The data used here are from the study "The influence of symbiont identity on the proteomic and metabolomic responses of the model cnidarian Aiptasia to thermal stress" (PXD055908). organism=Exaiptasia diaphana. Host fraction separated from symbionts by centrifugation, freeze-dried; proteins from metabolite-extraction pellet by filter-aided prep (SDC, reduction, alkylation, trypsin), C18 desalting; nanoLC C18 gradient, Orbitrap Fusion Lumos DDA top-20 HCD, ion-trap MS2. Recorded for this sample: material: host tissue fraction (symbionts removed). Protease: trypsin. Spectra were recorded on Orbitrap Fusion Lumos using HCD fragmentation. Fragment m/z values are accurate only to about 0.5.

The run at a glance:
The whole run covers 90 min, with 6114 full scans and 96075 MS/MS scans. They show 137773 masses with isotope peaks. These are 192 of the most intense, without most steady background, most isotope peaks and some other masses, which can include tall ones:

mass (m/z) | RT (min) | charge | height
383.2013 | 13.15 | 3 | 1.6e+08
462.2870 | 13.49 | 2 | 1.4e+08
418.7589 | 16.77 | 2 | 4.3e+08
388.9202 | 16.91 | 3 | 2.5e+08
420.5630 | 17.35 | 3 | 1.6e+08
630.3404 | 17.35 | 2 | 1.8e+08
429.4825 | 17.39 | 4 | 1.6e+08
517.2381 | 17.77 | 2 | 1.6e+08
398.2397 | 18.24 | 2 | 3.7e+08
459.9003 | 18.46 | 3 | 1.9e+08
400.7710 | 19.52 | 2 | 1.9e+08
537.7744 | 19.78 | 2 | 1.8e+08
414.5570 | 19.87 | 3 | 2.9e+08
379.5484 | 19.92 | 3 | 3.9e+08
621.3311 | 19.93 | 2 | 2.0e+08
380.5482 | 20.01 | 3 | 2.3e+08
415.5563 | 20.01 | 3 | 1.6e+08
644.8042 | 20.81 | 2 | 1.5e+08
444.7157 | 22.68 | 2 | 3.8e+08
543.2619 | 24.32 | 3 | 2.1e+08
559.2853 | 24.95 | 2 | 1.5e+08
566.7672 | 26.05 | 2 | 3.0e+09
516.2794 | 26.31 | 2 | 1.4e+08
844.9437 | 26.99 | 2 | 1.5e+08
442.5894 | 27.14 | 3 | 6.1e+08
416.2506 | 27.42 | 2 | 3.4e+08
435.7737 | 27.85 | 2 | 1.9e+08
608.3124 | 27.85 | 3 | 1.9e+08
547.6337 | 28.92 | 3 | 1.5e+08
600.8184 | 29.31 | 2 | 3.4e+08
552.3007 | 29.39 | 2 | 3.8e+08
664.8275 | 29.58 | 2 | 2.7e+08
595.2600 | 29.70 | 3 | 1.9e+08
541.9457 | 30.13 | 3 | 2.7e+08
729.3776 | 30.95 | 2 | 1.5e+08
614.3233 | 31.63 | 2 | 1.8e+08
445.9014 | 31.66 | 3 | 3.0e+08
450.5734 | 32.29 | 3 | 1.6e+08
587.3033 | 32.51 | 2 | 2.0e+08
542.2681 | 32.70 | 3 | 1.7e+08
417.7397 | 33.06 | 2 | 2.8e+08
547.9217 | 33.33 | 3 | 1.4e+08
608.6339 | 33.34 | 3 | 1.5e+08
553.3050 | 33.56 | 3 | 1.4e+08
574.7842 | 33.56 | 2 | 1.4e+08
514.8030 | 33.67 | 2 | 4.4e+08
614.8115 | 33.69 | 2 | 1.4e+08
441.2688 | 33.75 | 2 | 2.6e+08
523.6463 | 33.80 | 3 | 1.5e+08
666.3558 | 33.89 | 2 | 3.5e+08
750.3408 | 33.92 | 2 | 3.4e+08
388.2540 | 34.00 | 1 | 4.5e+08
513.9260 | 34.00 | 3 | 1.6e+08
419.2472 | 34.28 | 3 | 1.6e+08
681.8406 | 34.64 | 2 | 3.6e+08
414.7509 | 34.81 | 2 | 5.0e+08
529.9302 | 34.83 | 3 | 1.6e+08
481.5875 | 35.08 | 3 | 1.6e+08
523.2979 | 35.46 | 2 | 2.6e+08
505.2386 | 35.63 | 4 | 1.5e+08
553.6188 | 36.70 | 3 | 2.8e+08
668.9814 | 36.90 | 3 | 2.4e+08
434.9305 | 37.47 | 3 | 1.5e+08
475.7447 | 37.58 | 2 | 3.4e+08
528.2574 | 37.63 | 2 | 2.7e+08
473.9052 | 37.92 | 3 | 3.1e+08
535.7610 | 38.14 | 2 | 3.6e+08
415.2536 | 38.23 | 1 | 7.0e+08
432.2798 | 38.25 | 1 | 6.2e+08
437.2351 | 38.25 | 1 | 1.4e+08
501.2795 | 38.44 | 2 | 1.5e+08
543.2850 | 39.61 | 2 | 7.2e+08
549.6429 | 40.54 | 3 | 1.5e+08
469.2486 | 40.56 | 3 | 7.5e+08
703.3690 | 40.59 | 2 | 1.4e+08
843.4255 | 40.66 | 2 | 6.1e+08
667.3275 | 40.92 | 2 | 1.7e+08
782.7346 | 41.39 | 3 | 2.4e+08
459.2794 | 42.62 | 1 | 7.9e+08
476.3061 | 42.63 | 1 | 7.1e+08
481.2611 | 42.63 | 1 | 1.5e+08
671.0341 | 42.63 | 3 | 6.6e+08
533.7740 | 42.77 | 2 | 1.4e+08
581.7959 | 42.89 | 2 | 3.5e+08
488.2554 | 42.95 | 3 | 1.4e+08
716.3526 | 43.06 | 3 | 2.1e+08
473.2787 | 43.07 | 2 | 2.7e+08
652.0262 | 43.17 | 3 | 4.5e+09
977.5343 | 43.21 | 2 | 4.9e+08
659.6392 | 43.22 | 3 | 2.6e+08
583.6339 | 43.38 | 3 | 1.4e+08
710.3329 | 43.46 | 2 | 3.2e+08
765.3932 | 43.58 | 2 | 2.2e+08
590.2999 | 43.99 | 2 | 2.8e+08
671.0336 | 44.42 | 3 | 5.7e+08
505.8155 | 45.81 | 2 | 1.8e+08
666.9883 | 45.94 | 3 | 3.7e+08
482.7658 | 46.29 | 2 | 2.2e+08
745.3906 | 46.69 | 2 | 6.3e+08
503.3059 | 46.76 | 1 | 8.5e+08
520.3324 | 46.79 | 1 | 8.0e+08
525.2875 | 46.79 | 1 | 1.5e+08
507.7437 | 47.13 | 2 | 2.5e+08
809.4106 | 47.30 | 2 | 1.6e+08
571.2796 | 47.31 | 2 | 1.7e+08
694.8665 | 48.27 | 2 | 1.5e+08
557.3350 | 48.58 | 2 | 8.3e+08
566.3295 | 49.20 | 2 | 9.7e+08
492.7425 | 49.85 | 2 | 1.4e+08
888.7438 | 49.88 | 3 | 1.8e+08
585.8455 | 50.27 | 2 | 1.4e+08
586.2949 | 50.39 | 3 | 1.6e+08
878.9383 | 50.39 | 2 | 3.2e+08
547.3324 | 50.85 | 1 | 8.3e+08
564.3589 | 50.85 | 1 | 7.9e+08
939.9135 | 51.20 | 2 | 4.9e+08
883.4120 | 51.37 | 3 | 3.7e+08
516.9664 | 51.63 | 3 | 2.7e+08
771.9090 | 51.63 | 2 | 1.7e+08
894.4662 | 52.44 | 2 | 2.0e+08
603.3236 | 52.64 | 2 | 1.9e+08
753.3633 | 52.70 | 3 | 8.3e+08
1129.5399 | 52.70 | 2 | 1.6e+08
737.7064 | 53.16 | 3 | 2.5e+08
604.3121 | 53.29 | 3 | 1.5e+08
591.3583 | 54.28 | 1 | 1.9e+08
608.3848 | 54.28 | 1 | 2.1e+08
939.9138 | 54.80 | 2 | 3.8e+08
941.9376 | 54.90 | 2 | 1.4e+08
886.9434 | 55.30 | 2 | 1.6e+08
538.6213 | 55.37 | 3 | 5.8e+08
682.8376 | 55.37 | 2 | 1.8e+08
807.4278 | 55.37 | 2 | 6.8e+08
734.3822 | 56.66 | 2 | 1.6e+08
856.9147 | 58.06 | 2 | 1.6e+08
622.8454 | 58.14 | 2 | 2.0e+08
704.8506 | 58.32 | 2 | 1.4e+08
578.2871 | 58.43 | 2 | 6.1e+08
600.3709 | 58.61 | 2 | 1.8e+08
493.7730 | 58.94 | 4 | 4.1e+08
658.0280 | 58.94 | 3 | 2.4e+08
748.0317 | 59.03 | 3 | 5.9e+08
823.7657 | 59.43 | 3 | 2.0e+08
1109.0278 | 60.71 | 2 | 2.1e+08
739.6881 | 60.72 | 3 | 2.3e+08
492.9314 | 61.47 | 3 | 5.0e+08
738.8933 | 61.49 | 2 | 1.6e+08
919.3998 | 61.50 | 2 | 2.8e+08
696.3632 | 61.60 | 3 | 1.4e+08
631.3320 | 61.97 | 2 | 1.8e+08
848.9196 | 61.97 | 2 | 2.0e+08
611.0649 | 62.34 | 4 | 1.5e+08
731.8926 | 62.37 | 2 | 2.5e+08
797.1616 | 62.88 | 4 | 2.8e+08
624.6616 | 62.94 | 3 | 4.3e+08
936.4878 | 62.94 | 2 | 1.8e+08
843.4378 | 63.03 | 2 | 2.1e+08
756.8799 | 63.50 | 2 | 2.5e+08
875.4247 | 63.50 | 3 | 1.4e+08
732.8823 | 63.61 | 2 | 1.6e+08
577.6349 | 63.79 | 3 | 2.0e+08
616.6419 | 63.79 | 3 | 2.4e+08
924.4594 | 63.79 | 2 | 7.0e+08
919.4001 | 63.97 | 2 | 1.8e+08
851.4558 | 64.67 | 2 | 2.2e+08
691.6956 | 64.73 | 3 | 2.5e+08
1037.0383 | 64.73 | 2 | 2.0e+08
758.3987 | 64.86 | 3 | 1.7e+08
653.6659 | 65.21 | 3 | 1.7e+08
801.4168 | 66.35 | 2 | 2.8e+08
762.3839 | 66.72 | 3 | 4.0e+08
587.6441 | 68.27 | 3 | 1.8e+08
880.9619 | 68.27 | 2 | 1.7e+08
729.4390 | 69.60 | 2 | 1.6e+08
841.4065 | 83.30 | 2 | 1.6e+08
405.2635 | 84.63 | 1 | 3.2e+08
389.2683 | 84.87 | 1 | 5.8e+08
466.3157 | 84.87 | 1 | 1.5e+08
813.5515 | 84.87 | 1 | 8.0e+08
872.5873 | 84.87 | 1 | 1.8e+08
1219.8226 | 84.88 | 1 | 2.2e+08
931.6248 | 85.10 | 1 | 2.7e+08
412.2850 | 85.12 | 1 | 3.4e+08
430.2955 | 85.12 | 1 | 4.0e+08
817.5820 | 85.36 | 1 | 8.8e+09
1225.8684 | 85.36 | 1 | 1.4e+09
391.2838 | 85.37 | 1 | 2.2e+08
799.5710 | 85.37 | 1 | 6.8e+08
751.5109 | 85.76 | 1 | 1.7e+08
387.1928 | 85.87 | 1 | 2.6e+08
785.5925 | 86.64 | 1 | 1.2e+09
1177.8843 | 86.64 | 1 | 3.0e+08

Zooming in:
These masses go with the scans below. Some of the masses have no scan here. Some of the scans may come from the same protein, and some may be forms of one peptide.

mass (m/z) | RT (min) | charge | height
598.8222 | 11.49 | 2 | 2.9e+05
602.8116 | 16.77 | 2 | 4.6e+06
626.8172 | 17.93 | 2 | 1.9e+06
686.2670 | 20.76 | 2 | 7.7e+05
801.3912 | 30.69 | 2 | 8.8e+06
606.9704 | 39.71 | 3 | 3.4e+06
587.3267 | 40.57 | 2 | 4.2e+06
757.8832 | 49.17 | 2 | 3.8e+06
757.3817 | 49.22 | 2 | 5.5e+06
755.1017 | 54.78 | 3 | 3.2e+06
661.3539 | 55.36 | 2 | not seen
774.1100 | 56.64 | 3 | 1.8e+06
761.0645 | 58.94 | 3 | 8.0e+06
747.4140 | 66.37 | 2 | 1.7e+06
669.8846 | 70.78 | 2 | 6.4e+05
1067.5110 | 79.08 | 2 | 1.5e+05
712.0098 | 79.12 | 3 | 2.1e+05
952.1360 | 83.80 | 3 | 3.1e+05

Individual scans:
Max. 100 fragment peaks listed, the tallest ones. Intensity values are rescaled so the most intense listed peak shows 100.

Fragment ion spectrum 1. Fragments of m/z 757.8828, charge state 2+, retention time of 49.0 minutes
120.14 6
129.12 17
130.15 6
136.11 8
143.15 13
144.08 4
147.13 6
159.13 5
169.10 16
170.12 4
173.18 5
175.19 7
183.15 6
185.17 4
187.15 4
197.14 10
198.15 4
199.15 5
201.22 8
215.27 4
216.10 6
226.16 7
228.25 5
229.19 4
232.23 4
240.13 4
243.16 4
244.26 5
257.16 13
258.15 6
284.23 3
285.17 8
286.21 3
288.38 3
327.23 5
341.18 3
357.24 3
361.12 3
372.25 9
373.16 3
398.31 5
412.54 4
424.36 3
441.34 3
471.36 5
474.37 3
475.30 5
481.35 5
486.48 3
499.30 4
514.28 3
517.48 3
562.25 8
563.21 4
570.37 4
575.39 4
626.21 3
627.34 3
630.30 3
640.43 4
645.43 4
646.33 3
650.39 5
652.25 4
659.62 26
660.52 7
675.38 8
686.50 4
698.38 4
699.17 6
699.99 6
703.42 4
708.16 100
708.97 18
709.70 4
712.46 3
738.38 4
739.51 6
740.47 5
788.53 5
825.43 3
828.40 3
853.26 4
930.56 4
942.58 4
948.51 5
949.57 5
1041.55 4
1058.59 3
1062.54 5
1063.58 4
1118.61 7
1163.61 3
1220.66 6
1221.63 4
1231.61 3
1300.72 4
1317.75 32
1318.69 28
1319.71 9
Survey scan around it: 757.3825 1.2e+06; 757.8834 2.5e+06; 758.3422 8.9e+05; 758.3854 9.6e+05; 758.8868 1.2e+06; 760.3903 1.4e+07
Ranking:
#1 VPPGTNC[Carbamidomethyl]IISGWGR via the M+1 peak	99%
Peak annotations: y1 +R = 175.19, y2 +G = 232.23, y4 +GW = 475.30, y5 +S = 562.25, y6 +I = 675.38, y7 +I = 788.53, y8 +C[Carbamidomethyl] = 948.51, y9 +N = 1062.54, y10 +T = 1163.61, y11 +G = 1220.66, y12 +P = 1317.75, y12^2 = 659.62, y13^2 +P = 708.16, b2 +VP = 197.14, y8-H2O = 930.56, a2 = 169.10, a5 = 424.36, a7 = 698.38, W immonium = 159.13, y9 iso1 = 1063.58, y11 iso1 = 1221.63, y12 iso1 = 1318.69

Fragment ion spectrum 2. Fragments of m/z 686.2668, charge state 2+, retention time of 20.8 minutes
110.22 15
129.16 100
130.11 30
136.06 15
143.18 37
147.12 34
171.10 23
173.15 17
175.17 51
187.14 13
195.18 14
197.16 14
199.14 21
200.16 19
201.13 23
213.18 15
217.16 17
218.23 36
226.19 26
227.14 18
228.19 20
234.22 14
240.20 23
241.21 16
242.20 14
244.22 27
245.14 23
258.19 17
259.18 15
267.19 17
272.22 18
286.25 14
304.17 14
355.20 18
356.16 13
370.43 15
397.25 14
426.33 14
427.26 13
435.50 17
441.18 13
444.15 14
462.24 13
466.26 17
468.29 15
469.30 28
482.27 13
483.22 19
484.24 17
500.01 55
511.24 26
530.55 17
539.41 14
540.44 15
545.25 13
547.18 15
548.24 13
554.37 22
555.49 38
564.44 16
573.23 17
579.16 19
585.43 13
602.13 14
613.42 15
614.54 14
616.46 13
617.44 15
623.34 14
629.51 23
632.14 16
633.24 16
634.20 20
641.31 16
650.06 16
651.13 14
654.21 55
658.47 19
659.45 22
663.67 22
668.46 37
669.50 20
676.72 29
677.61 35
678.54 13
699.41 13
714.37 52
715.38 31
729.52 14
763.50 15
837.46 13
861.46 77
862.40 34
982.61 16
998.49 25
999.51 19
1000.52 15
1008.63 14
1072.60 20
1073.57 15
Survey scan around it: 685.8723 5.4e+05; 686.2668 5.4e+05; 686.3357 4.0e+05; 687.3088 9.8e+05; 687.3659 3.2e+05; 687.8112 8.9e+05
Ranking: unidentified

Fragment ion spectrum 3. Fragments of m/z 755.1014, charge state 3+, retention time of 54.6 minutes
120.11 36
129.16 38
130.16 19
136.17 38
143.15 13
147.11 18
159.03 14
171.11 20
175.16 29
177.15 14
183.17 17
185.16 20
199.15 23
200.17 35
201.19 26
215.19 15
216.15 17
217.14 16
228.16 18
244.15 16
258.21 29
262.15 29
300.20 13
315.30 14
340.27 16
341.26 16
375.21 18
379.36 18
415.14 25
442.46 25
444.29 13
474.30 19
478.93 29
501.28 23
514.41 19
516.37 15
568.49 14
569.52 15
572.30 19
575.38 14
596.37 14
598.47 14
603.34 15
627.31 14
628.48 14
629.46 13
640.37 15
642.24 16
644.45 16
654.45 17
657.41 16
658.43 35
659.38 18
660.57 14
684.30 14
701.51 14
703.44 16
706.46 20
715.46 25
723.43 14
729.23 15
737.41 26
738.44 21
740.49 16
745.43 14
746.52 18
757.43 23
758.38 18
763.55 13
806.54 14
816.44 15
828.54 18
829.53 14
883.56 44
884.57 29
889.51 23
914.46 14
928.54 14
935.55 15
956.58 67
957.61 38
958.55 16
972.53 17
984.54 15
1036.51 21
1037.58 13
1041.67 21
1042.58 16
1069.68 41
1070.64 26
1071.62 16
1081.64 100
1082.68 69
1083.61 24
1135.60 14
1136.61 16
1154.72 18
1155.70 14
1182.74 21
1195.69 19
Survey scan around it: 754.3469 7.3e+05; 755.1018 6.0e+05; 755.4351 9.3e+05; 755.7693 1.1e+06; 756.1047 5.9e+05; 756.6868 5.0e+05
Ranking:
#1 YRGPAIVAQIIPTPAAQAGQIK	99%
Peak annotations: y1 +K = 147.11, y5 = 516.37, y6 +Q = 644.45, y7 +A = 715.46, y9 +PA = 883.56, y9^2 = 442.46, y10 +T = 984.54, y11 +P = 1081.64, y13^2 +II = 654.45, y20^2 = 972.53, b4 = 474.30, b6 +AI = 658.43, b7 +V = 757.43, b7^2 = 379.36, b8 +A = 828.54, b9 +Q = 956.58, b9^2 = 478.93, b10 +I = 1069.68, b11 +I = 1182.74, y1-H2O = 129.16, b7-NH3 = 740.49, a9 = 928.54, b6-H2O or b12^2 = 640.37, a10 or y21-H2O^2 = 1041.67, Y immonium = 136.17, b6 iso1 = 659.38, y9 iso1 = 884.57, b9 iso1 = 957.61, b10 iso1 = 1070.64, y11 iso1 = 1082.68

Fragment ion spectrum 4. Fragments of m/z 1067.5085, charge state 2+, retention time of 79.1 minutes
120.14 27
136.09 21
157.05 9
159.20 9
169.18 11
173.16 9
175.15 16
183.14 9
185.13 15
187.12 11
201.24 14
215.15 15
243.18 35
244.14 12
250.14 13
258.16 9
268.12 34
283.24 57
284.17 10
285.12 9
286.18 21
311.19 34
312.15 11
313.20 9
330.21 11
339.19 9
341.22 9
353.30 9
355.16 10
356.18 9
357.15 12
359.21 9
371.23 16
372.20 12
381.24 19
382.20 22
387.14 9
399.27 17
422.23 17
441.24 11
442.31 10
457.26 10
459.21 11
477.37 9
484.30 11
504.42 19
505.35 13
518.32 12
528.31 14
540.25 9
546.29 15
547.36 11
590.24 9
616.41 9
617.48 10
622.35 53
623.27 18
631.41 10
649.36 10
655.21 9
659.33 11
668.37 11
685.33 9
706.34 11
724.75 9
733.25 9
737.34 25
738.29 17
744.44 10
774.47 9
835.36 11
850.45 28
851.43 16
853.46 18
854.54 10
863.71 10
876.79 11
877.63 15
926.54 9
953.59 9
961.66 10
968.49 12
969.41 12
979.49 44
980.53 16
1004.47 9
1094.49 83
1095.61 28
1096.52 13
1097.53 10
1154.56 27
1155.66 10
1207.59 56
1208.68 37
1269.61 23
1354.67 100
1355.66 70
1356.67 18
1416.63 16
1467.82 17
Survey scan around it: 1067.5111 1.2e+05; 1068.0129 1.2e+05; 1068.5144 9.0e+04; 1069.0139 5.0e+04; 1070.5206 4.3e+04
Ranking:
#1 FYAPSTIFIDEIDSIC[Carbamidomethyl]SR	99%
Peak annotations: y1 +R = 175.15, y3 +C[Carbamidomethyl]S = 422.23, y5 +SI = 622.35, y6 +D = 737.34, y7 +I = 850.45, y8 +E = 979.49, y9 +D = 1094.49, y10 +I = 1207.59, y11 +F = 1354.67, y12 +I = 1467.82, b2 +FY = 311.19, b3 +A = 382.20, b6-H2O = 649.36, a2 = 283.24, Y immonium = 136.09, y5 iso1 = 623.27, y7 iso1 = 851.43, y8 iso1 = 980.53, y9 iso1 = 1095.61, y10 iso1 = 1208.68, y11 iso1 = 1355.66

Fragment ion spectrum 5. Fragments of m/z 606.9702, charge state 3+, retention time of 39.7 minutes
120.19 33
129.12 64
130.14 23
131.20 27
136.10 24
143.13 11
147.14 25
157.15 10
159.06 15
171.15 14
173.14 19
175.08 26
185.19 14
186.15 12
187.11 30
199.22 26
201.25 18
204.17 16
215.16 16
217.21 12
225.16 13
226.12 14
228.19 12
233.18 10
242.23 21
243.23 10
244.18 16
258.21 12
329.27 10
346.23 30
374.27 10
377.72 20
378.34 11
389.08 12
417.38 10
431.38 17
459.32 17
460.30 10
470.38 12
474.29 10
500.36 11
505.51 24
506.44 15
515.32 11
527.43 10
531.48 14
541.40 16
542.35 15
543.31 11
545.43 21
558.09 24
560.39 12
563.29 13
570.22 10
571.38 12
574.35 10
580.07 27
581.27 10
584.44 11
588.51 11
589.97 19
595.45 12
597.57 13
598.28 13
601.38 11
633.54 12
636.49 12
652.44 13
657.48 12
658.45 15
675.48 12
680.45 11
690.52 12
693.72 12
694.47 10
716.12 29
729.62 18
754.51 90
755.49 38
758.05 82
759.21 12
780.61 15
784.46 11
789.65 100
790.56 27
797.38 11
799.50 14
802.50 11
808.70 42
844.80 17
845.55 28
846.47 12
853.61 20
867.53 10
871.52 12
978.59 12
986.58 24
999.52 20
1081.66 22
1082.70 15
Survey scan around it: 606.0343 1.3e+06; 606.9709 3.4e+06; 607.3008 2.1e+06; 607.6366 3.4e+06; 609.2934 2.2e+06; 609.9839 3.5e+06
Ranking:
#1 LQFALRGEGGDDEGGLGK	99%
Peak annotations: y1 +K = 147.14, y2 +G = 204.17, y4 +GL = 374.27, y5 +G = 431.38, y6 +E = 560.39, y7 +D = 675.48, y14^2 = 680.45, y15^2 +A = 716.12, y16^2 +F = 789.65, y17^2 +Q = 853.61, b2 +LQ = 242.23, b6 = 729.62, b10^2 = 515.32, b16^2 = 808.70, y1-H2O = 129.12, F immonium = 120.19

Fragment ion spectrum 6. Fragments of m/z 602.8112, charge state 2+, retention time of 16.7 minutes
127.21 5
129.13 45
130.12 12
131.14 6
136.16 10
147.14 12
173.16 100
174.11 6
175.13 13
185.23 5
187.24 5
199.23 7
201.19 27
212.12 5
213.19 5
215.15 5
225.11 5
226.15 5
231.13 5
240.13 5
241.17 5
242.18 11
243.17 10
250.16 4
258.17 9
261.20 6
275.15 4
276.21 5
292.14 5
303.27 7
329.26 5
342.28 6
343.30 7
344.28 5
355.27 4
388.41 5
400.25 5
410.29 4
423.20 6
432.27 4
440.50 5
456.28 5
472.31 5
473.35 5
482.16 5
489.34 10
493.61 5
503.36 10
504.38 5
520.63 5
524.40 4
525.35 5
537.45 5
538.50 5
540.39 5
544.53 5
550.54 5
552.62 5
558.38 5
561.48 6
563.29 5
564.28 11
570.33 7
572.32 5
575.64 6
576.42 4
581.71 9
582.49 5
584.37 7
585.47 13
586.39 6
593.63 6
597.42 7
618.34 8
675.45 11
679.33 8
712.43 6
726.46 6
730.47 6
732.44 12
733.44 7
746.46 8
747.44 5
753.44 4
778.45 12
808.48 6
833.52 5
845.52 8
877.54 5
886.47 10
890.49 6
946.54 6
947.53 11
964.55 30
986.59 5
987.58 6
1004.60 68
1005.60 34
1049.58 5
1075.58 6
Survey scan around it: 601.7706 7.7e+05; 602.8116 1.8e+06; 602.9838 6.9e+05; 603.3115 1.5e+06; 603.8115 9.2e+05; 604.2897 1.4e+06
Ranking:
#1 TVGGGSAADTLQK	99%
Peak annotations: y1 +K = 147.14, y2 +Q = 275.15, y3 +L = 388.41, y4 +T = 489.34, y6 +AD = 675.45, y7 +A = 746.46, y8 +S = 833.52, y9 +G = 890.49, y10 +G = 947.53, y11 +G = 1004.60, b2 +TV = 201.19, b3 +G = 258.17, y1-H2O = 129.13, y4-NH3 = 472.31, y11-H2O = 986.59, b3-H2O = 240.13, a2 = 173.16, y7 iso1 = 747.44, y11 iso1 = 1005.60

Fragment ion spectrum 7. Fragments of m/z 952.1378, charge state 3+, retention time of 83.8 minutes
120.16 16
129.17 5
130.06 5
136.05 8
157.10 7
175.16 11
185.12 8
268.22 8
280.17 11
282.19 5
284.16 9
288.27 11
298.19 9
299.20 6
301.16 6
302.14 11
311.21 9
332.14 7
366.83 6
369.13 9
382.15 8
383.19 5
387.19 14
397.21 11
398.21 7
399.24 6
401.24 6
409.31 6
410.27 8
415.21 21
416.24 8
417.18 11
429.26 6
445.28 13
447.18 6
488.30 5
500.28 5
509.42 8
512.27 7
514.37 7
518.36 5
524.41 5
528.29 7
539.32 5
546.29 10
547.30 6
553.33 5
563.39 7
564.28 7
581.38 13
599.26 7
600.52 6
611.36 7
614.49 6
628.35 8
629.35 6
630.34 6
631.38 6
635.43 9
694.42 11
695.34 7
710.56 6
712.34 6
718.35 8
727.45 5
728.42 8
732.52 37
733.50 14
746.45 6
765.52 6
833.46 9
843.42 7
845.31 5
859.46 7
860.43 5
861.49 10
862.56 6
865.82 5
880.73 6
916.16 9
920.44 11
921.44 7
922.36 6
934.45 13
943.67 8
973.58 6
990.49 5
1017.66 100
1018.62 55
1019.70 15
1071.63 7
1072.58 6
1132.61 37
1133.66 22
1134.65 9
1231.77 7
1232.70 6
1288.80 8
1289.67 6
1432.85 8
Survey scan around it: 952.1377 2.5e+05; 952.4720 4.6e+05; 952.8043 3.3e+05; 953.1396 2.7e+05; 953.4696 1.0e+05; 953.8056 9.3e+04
Ranking:
#1 C[Pyro-carbamidomethyl]GTLPSLFTTVDFGSGVDPSTPFSILR	70%
Peak annotations: y1 +R = 175.16, y2 +L = 288.27, y3 +I = 401.24, y4 +S = 488.30, y5 +F = 635.43, y6 +P = 732.52, y7 +T = 833.46, y8 +S = 920.44, y9 +P = 1017.66, y10 +D = 1132.61, y11 +V = 1231.77, y12 +G = 1288.80, y14 +GS = 1432.85, b3 +C[Pyro-carbamidomethyl]GT = 302.14, b4 +L = 415.21, b5 +P = 512.27, b6 +S = 599.26, b7 +L = 712.34, b8 +F = 859.46, y1-H2O = 157.10, b3-H2O = 284.16, b4-H2O = 397.21, b7-H2O = 694.42, a4 = 387.19, F immonium = 120.16, b4 iso1 = 416.24, y6 iso1 = 733.50, y8 iso1 = 921.44, y9 iso1 = 1018.62, y10 iso1 = 1133.66, y11 iso1 = 1232.70, y12 iso1 = 1289.67

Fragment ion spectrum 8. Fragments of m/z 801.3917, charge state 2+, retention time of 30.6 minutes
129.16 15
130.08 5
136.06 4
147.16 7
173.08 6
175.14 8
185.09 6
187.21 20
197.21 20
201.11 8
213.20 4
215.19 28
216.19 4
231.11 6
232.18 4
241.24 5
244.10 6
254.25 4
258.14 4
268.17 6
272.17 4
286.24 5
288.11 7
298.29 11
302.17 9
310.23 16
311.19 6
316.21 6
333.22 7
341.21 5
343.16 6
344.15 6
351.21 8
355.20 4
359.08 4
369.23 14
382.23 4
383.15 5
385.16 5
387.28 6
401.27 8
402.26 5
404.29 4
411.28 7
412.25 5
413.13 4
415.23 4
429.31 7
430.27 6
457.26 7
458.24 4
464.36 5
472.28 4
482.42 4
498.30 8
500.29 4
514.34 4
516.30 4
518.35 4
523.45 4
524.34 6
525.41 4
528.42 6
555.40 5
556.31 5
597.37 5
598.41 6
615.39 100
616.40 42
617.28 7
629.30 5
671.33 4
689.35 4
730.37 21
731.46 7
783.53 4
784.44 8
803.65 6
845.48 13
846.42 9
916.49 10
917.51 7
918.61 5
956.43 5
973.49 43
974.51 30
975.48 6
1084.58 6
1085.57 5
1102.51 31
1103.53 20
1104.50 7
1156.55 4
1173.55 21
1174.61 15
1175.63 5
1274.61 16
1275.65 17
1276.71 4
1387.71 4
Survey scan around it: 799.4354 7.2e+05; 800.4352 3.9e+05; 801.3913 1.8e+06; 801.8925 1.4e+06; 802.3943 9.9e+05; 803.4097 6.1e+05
Ranking:
#1 ITITAEGADDPNATGR	99%
Peak annotations: y1 +R = 175.14, y2 +G = 232.18, y3 +T = 333.22, y4 +A = 404.29, y5 +N = 518.35, y6 +P = 615.39, y7 +D = 730.37, y8 +D = 845.48, y9 +A = 916.49, y10 +G = 973.49, y11 +E = 1102.51, y12 +A = 1173.55, y13 +T = 1274.61, y14 +I = 1387.71, b2 +IT = 215.19, b4 +IT = 429.31, y3-NH3 = 316.21, y4-NH3 = 387.28, y6-H2O = 597.37, y6-NH3 = 598.41, y10-NH3 = 956.43, y12-NH3 = 1156.55, b2-H2O = 197.21, b3-H2O = 310.23, b4-H2O = 411.28, b5-H2O = 482.42, a2 = 187.21, a4 = 401.27, a5 = 472.28, y6 iso1 = 616.40, y7 iso1 = 731.46, y8 iso1 = 846.42, y9 iso1 = 917.51, y10 iso1 = 974.51, y11 iso1 = 1103.53, y12 iso1 = 1174.61

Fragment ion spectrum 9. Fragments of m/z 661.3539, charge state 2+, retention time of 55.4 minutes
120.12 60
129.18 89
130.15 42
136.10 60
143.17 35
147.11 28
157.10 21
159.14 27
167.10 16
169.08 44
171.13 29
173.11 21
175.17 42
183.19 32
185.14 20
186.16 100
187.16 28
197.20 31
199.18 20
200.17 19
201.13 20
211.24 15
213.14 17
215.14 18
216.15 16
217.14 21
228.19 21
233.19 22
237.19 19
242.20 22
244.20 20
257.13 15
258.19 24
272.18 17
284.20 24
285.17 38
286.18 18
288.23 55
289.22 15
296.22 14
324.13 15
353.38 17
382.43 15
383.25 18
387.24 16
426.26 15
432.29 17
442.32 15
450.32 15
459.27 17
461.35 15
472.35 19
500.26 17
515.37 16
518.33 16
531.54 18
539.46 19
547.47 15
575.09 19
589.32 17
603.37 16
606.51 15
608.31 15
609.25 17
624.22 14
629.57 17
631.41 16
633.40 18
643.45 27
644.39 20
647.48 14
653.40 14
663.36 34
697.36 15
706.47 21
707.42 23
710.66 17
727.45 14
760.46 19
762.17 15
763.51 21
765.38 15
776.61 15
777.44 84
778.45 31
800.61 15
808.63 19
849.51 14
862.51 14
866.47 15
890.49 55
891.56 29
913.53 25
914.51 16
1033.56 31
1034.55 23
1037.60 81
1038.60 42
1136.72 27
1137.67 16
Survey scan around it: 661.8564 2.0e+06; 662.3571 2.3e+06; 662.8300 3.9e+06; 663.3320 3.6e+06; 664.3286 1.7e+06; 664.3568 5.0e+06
Ranking:
#1 GQVFINGFNLGR	99%
Peak annotations: y1 +R = 175.17, y4 +NLG = 459.27, y5 +F = 606.51, y6 +G = 663.36, y7 +N = 777.44, y8 +I = 890.49, y9 +F = 1037.60, y10 +V = 1136.72, b2 +GQ = 186.16, b3 +V = 285.17, b4 +F = 432.29, y1-H2O = 157.10, y2-NH3 = 215.14, y4-NH3 = 442.32, y5-NH3 = 589.32, y7-NH3 = 760.46, b2-NH3 = 169.08, a3 = 257.13, F immonium = 120.12, y7 iso1 = 778.45, y8 iso1 = 891.56, y9 iso1 = 1038.60, y10 iso1 = 1137.67

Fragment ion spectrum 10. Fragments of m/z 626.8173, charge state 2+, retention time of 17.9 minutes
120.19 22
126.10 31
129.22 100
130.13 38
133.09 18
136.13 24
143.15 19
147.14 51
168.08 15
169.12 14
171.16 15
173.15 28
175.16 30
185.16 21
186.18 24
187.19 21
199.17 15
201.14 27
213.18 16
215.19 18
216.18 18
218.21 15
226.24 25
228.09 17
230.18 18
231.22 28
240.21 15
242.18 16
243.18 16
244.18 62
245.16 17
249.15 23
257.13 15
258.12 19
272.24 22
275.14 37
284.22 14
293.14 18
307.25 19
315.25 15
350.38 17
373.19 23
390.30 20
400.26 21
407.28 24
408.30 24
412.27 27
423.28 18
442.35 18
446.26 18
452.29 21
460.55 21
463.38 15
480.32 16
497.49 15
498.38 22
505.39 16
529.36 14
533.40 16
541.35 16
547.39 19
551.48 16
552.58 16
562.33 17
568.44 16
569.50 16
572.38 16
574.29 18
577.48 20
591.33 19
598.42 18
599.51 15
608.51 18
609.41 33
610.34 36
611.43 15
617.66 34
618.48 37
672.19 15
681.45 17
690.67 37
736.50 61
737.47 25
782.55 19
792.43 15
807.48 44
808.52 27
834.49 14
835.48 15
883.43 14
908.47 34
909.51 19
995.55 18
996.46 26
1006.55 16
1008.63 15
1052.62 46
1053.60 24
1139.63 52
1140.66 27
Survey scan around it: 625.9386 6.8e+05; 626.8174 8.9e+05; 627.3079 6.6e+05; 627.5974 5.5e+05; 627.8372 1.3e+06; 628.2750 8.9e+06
Ranking:
#1 ISGSTAGQQTFR	99%
Peak annotations: y1 +R = 175.16, y3 +TF = 423.28, y4 +Q = 551.48, y6 +GQ = 736.50, y7 +A = 807.48, y8 +T = 908.47, y9 +S = 995.55, y9^2 = 498.38, y10 +G = 1052.62, y11 +S = 1139.63, b2 +IS = 201.14, b3 +G = 258.12, b5 +ST = 446.26, b7 +AG = 574.29, b3-H2O = 240.21, a2 = 173.15, a3 = 230.18, parent-H2O^2 = 617.66, F immonium = 120.19, y6 iso1 = 737.47, y7 iso1 = 808.52, y8 iso1 = 909.51, y10 iso1 = 1053.60, y11 iso1 = 1140.66

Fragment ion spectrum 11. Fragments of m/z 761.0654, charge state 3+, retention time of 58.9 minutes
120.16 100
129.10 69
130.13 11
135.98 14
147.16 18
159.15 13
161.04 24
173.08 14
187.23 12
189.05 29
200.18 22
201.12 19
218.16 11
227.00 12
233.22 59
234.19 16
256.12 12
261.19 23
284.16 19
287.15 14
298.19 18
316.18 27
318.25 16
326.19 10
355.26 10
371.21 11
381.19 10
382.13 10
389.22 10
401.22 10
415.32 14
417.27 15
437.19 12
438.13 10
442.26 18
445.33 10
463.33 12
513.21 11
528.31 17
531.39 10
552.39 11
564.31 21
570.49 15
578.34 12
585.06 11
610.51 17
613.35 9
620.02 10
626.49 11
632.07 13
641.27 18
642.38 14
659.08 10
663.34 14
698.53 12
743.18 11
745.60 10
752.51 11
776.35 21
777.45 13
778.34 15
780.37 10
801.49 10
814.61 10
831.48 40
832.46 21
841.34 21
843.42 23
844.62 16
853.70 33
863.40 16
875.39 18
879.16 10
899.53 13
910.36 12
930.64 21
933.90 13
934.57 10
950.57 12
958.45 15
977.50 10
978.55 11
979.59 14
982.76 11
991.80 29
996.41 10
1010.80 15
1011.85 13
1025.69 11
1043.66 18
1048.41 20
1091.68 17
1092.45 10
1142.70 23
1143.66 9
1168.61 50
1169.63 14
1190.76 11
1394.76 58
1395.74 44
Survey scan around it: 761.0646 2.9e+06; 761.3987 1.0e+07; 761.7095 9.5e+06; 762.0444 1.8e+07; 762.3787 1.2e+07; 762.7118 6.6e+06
Ranking:
#1 FLDSLPDDHVVLVATQNVNGK	99%
Peak annotations: y1 +K = 147.16, y3 +NG = 318.25, y4 +V = 417.27, y5 +N = 531.39, y8 +ATQ = 831.48, y9 +V = 930.64, y10 +L = 1043.66, y11 +V = 1142.70, y16^2 = 853.70, y17^2 +L = 910.36, b2 +FL = 261.19, b4 +DS = 463.33, b10^2 = 570.49, b11^2 +V = 620.02, b18^2 = 982.76, y1-H2O = 129.10, b4-H2O = 445.33, a2 = 233.22, F immonium = 120.16, y8 iso1 = 832.46, y11 iso1 = 1143.66

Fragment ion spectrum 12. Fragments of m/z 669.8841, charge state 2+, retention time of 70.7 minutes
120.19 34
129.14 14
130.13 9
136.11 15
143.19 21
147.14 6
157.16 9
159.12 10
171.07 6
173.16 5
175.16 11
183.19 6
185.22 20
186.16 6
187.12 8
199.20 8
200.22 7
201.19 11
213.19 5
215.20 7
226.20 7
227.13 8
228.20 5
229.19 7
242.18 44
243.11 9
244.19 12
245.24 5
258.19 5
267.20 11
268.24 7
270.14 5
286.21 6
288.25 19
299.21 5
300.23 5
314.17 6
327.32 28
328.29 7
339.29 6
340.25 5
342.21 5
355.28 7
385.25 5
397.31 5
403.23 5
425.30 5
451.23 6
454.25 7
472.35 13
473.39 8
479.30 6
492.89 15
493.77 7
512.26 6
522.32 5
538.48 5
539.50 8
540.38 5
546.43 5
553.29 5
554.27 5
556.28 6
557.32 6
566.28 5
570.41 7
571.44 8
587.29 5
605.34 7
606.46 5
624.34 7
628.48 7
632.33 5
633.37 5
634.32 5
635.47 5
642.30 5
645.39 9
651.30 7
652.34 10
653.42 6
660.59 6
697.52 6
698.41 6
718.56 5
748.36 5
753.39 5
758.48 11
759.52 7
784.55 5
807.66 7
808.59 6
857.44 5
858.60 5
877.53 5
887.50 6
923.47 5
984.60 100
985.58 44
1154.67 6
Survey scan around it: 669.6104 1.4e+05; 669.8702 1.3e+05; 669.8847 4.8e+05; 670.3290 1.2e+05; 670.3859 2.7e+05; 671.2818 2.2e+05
Ranking:
#1 LAGIPELLEDLR	99%
Peak annotations: y1 +R = 175.16, y2 +L = 288.25, y3 +D = 403.23, y5 +LE = 645.39, y6 +L = 758.48, y7 +E = 887.50, y8 +P = 984.60, y8^2 = 492.89, y10 +GI = 1154.67, b2 +LA = 185.22, b3 +G = 242.18, b4 +I = 355.28, b8 = 807.66, y3-H2O = 385.25, a4 = 327.32, a2 or y1-H2O = 157.16, y8 iso1 = 985.58

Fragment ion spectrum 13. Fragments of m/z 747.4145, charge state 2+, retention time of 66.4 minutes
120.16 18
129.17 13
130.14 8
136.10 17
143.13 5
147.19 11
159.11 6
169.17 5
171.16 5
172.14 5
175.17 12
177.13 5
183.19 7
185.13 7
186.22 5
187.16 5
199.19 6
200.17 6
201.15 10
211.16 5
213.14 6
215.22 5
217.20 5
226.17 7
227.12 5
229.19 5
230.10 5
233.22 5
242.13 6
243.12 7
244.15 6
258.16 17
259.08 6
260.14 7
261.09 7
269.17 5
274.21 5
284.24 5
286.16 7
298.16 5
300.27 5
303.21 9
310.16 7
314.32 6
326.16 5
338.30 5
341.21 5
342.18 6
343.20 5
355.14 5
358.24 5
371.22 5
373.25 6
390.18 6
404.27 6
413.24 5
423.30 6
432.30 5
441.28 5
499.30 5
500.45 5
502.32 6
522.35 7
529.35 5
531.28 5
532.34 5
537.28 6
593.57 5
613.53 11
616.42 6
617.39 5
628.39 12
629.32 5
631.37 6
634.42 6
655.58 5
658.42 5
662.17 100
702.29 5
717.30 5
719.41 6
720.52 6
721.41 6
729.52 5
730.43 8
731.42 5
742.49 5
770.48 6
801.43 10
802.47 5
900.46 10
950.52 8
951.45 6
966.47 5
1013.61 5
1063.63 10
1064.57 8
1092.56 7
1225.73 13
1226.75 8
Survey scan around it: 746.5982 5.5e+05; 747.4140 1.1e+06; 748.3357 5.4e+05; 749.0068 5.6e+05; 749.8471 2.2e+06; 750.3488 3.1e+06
Ranking:
#1 GNPPDIVAVEELLK	99%
Peak annotations: y1 +K = 147.19, y2 +L = 260.14, y3 +L = 373.25, y4 +E = 502.32, y5 +E = 631.37, y6 +V = 730.43, y7 +A = 801.43, y8 +V = 900.46, y9 +I = 1013.61, y11 +PD = 1225.73, y11^2 = 613.53, y12^2 +P = 662.17, b2 +GN = 172.14, b3 +P = 269.17, y1-H2O = 129.17, y2-H2O = 242.13, y2-NH3 = 243.12, y7 iso1 = 802.47, y11 iso1 = 1226.75

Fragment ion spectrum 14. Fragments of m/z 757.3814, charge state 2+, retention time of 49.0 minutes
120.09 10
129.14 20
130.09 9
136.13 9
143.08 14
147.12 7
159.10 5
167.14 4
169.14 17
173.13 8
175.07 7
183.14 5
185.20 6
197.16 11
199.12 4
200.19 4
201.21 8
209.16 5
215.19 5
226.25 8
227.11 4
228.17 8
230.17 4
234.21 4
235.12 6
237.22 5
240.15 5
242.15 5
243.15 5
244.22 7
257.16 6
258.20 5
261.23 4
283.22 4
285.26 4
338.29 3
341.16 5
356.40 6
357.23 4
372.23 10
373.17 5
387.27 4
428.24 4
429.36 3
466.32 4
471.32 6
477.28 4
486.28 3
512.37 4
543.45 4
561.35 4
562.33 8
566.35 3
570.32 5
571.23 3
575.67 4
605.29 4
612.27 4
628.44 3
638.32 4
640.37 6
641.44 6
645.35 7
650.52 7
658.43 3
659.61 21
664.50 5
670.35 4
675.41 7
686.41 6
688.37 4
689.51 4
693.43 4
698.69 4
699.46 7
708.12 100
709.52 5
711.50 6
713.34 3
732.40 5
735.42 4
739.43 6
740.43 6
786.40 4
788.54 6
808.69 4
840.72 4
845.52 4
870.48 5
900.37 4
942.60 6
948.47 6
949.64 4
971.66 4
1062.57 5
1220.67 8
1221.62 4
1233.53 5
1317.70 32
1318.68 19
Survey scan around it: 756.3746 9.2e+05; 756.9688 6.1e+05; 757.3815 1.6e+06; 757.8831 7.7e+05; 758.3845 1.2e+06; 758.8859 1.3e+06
Ranking:
#1 VPPGTNC[Carbamidomethyl]IISGWGR	99%
Peak annotations: y1 +R = 175.07, y5 = 562.33, y6 +I = 675.41, y7 +I = 788.54, y8 +C[Carbamidomethyl] = 948.47, y9 +N = 1062.57, y11 +GT = 1220.67, y12 +P = 1317.70, y12^2 = 659.61, y13^2 +P = 708.12, b2 +VP = 197.16, b6 = 566.35, y2-NH3 = 215.19, y6-NH3 = 658.43, a2 = 169.14, W immonium = 159.10, y8 iso1 = 949.64, y11 iso1 = 1221.62, y12 iso1 = 1318.68

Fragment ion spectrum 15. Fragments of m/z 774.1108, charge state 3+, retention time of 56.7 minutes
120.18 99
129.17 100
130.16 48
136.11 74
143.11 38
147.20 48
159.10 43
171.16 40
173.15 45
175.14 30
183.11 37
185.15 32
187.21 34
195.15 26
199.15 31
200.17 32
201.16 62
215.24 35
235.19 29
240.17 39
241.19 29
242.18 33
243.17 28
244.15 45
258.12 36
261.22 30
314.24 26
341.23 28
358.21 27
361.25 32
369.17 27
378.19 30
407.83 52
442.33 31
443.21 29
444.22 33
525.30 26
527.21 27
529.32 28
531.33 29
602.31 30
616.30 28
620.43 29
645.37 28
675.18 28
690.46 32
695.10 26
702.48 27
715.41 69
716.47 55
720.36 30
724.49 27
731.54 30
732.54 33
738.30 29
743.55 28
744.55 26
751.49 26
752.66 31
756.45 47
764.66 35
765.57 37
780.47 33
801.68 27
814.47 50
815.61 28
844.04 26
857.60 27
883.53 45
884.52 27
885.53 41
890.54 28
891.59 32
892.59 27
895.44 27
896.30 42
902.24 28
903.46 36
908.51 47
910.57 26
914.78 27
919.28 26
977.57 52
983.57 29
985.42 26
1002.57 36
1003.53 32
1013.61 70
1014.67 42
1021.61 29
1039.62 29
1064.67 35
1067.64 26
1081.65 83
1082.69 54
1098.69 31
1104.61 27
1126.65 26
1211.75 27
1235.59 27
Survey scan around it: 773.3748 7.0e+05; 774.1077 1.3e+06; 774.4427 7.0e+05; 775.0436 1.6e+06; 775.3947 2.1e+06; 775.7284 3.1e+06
Relative to scan 3, this peptide measures about 57.03 Da heavier. The peaks in common include scan 3's y1, y9 and y11. Shifted by that mass, divided by the ion's charge: that scan's b4 to 531.33, b7 to 814.47, b7^2 to 407.83, b8 to 885.53, b9 to 1013.61.
Ranking:
#1 [Carbamidomethyl]-YRGPAIVAQIIPTPAAQAGQIK	70%
Peak annotations: y1 +K = 147.20, y9 = 883.53, y11 +PT = 1081.65, y18^2 = 895.44, b4 = 531.33, b5 +A = 602.31, b7 +IV = 814.47, b7^2 = 407.83, b8 +A = 885.53, b9 +Q = 1013.61, b10 +I = 1126.65, b11^2 +I = 620.43, y1-H2O = 129.17, y2-H2O = 242.18, b6^2 or y7^2 = 358.21, y7 or b6 = 715.41, Y immonium = 136.11, b7 iso1 = 815.61, y9 iso1 = 884.52, b9 iso1 = 1014.67, y11 iso1 = 1082.69

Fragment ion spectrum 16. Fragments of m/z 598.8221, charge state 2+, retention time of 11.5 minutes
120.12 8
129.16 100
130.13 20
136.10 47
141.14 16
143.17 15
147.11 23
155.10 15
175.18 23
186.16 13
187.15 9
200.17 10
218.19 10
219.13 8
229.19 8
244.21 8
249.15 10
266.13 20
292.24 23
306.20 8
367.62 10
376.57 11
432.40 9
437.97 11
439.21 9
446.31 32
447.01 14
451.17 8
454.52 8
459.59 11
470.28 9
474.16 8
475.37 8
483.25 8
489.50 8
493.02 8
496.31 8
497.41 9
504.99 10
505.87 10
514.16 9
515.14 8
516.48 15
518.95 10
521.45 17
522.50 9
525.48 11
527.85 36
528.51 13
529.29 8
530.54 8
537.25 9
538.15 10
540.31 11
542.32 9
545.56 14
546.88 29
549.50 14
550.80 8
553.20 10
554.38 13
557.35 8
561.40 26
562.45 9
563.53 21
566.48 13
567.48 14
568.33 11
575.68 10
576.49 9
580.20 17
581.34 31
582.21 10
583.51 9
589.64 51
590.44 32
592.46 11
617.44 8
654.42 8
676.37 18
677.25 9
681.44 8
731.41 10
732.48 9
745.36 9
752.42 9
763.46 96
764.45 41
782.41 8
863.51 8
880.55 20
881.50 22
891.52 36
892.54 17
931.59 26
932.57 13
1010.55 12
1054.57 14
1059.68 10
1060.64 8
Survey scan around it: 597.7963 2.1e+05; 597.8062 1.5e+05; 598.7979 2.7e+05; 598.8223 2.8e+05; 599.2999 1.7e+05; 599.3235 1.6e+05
Ranking:
#1 HQTVNTAQVAK	99%
Peak annotations: y1 +K = 147.11, y2 +A = 218.19, y5 +AQV = 516.48, y6 +T = 617.44, y7 +N = 731.41, y9 +TV = 931.59, y10 +Q = 1059.68, b2 +HQ = 266.13, b5 +TVN = 580.20, b6 +T = 681.44, b7 +A = 752.42, b8 +Q = 880.55, y1-H2O = 129.16, y2-H2O = 200.17, b2-NH3 = 249.15, parent-H2O^2 = 589.64, y9 iso1 = 932.57, y10 iso1 = 1060.64

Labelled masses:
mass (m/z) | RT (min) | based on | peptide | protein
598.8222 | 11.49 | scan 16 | HQTVNTAQVAK | Beta-galactosidase (A0A913XJE0)
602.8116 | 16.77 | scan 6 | TVGGGSAADTLQK | Peptidase S1 domain-containing protein (A0A913X0X9)
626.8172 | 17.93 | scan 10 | ISGSTAGQQTFR | Peptidase S1 domain-containing protein (A0A913X0X9)
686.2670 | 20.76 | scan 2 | not assigned | -
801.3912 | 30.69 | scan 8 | ITITAEGADDPNATGR | ILEI/PANDER domain-containing protein (A0A913XWV2)
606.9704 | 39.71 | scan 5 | LQFALRGEGGDDEGGLGK | ILEI/PANDER domain-containing protein (A0A913XWV2)
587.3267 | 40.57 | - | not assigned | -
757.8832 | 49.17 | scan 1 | VPPGTNC[Carbamidomethyl]IISGWGR via the M+1 peak | Peptidase S1 domain-containing protein (A0A913X0X9)
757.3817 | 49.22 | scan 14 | VPPGTNC[Carbamidomethyl]IISGWGR | Peptidase S1 domain-containing protein (A0A913X0X9)
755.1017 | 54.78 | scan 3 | YRGPAIVAQIIPTPAAQAGQIK | ILEI/PANDER domain-containing protein (A0A913XWV2)
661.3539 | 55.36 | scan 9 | GQVFINGFNLGR | Beta-galactosidase (A0A913XJE0)
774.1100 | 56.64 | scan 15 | [Carbamidomethyl]-YRGPAIVAQIIPTPAAQAGQIK (uncertain) | ILEI/PANDER domain-containing protein (A0A913XWV2), if the peptide is right
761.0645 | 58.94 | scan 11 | FLDSLPDDHVVLVATQNVNGK | ILEI/PANDER domain-containing protein (A0A913XWV2)
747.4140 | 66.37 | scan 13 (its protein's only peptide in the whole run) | GNPPDIVAVEELLK | Tyrosinase copper-binding domain-containing protein (A0A913WQ01) (rests on one peptide)
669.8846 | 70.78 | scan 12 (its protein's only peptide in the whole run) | LAGIPELLEDLR | Ankyrin repeat domain-containing protein (A0A913WT90) (rests on one peptide)
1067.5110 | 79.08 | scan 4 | FYAPSTIFIDEIDSIC[Carbamidomethyl]SR | KATNA1
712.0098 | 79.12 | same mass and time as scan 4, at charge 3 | FYAPSTIFIDEIDSIC[Carbamidomethyl]SR | KATNA1
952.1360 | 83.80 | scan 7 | C[Pyro-carbamidomethyl]GTLPSLFTTVDFGSGVDPSTPFSILR (uncertain) | Beta-galactosidase (A0A913XJE0), if the peptide is right

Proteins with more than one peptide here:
- Scans 1, 6, 10 and 14: 3 peptides of Peptidase S1 domain-containing protein (A0A913X0X9). These scans cover residues 90-101 and 145-171 of its 319 residues.
- Scans 3, 5, 8 and 11: 4 peptides of ILEI/PANDER domain-containing protein (A0A913XWV2). These scans cover residues 699-716, 763-783 and 836-873 of its 1292 residues. Scan 15 may belong here too.
- Scans 9 and 16: 2 peptides of Beta-galactosidase (A0A913XJE0). These scans cover residues 277-287 and 569-580 of its 684 residues. Scan 7 may belong here too.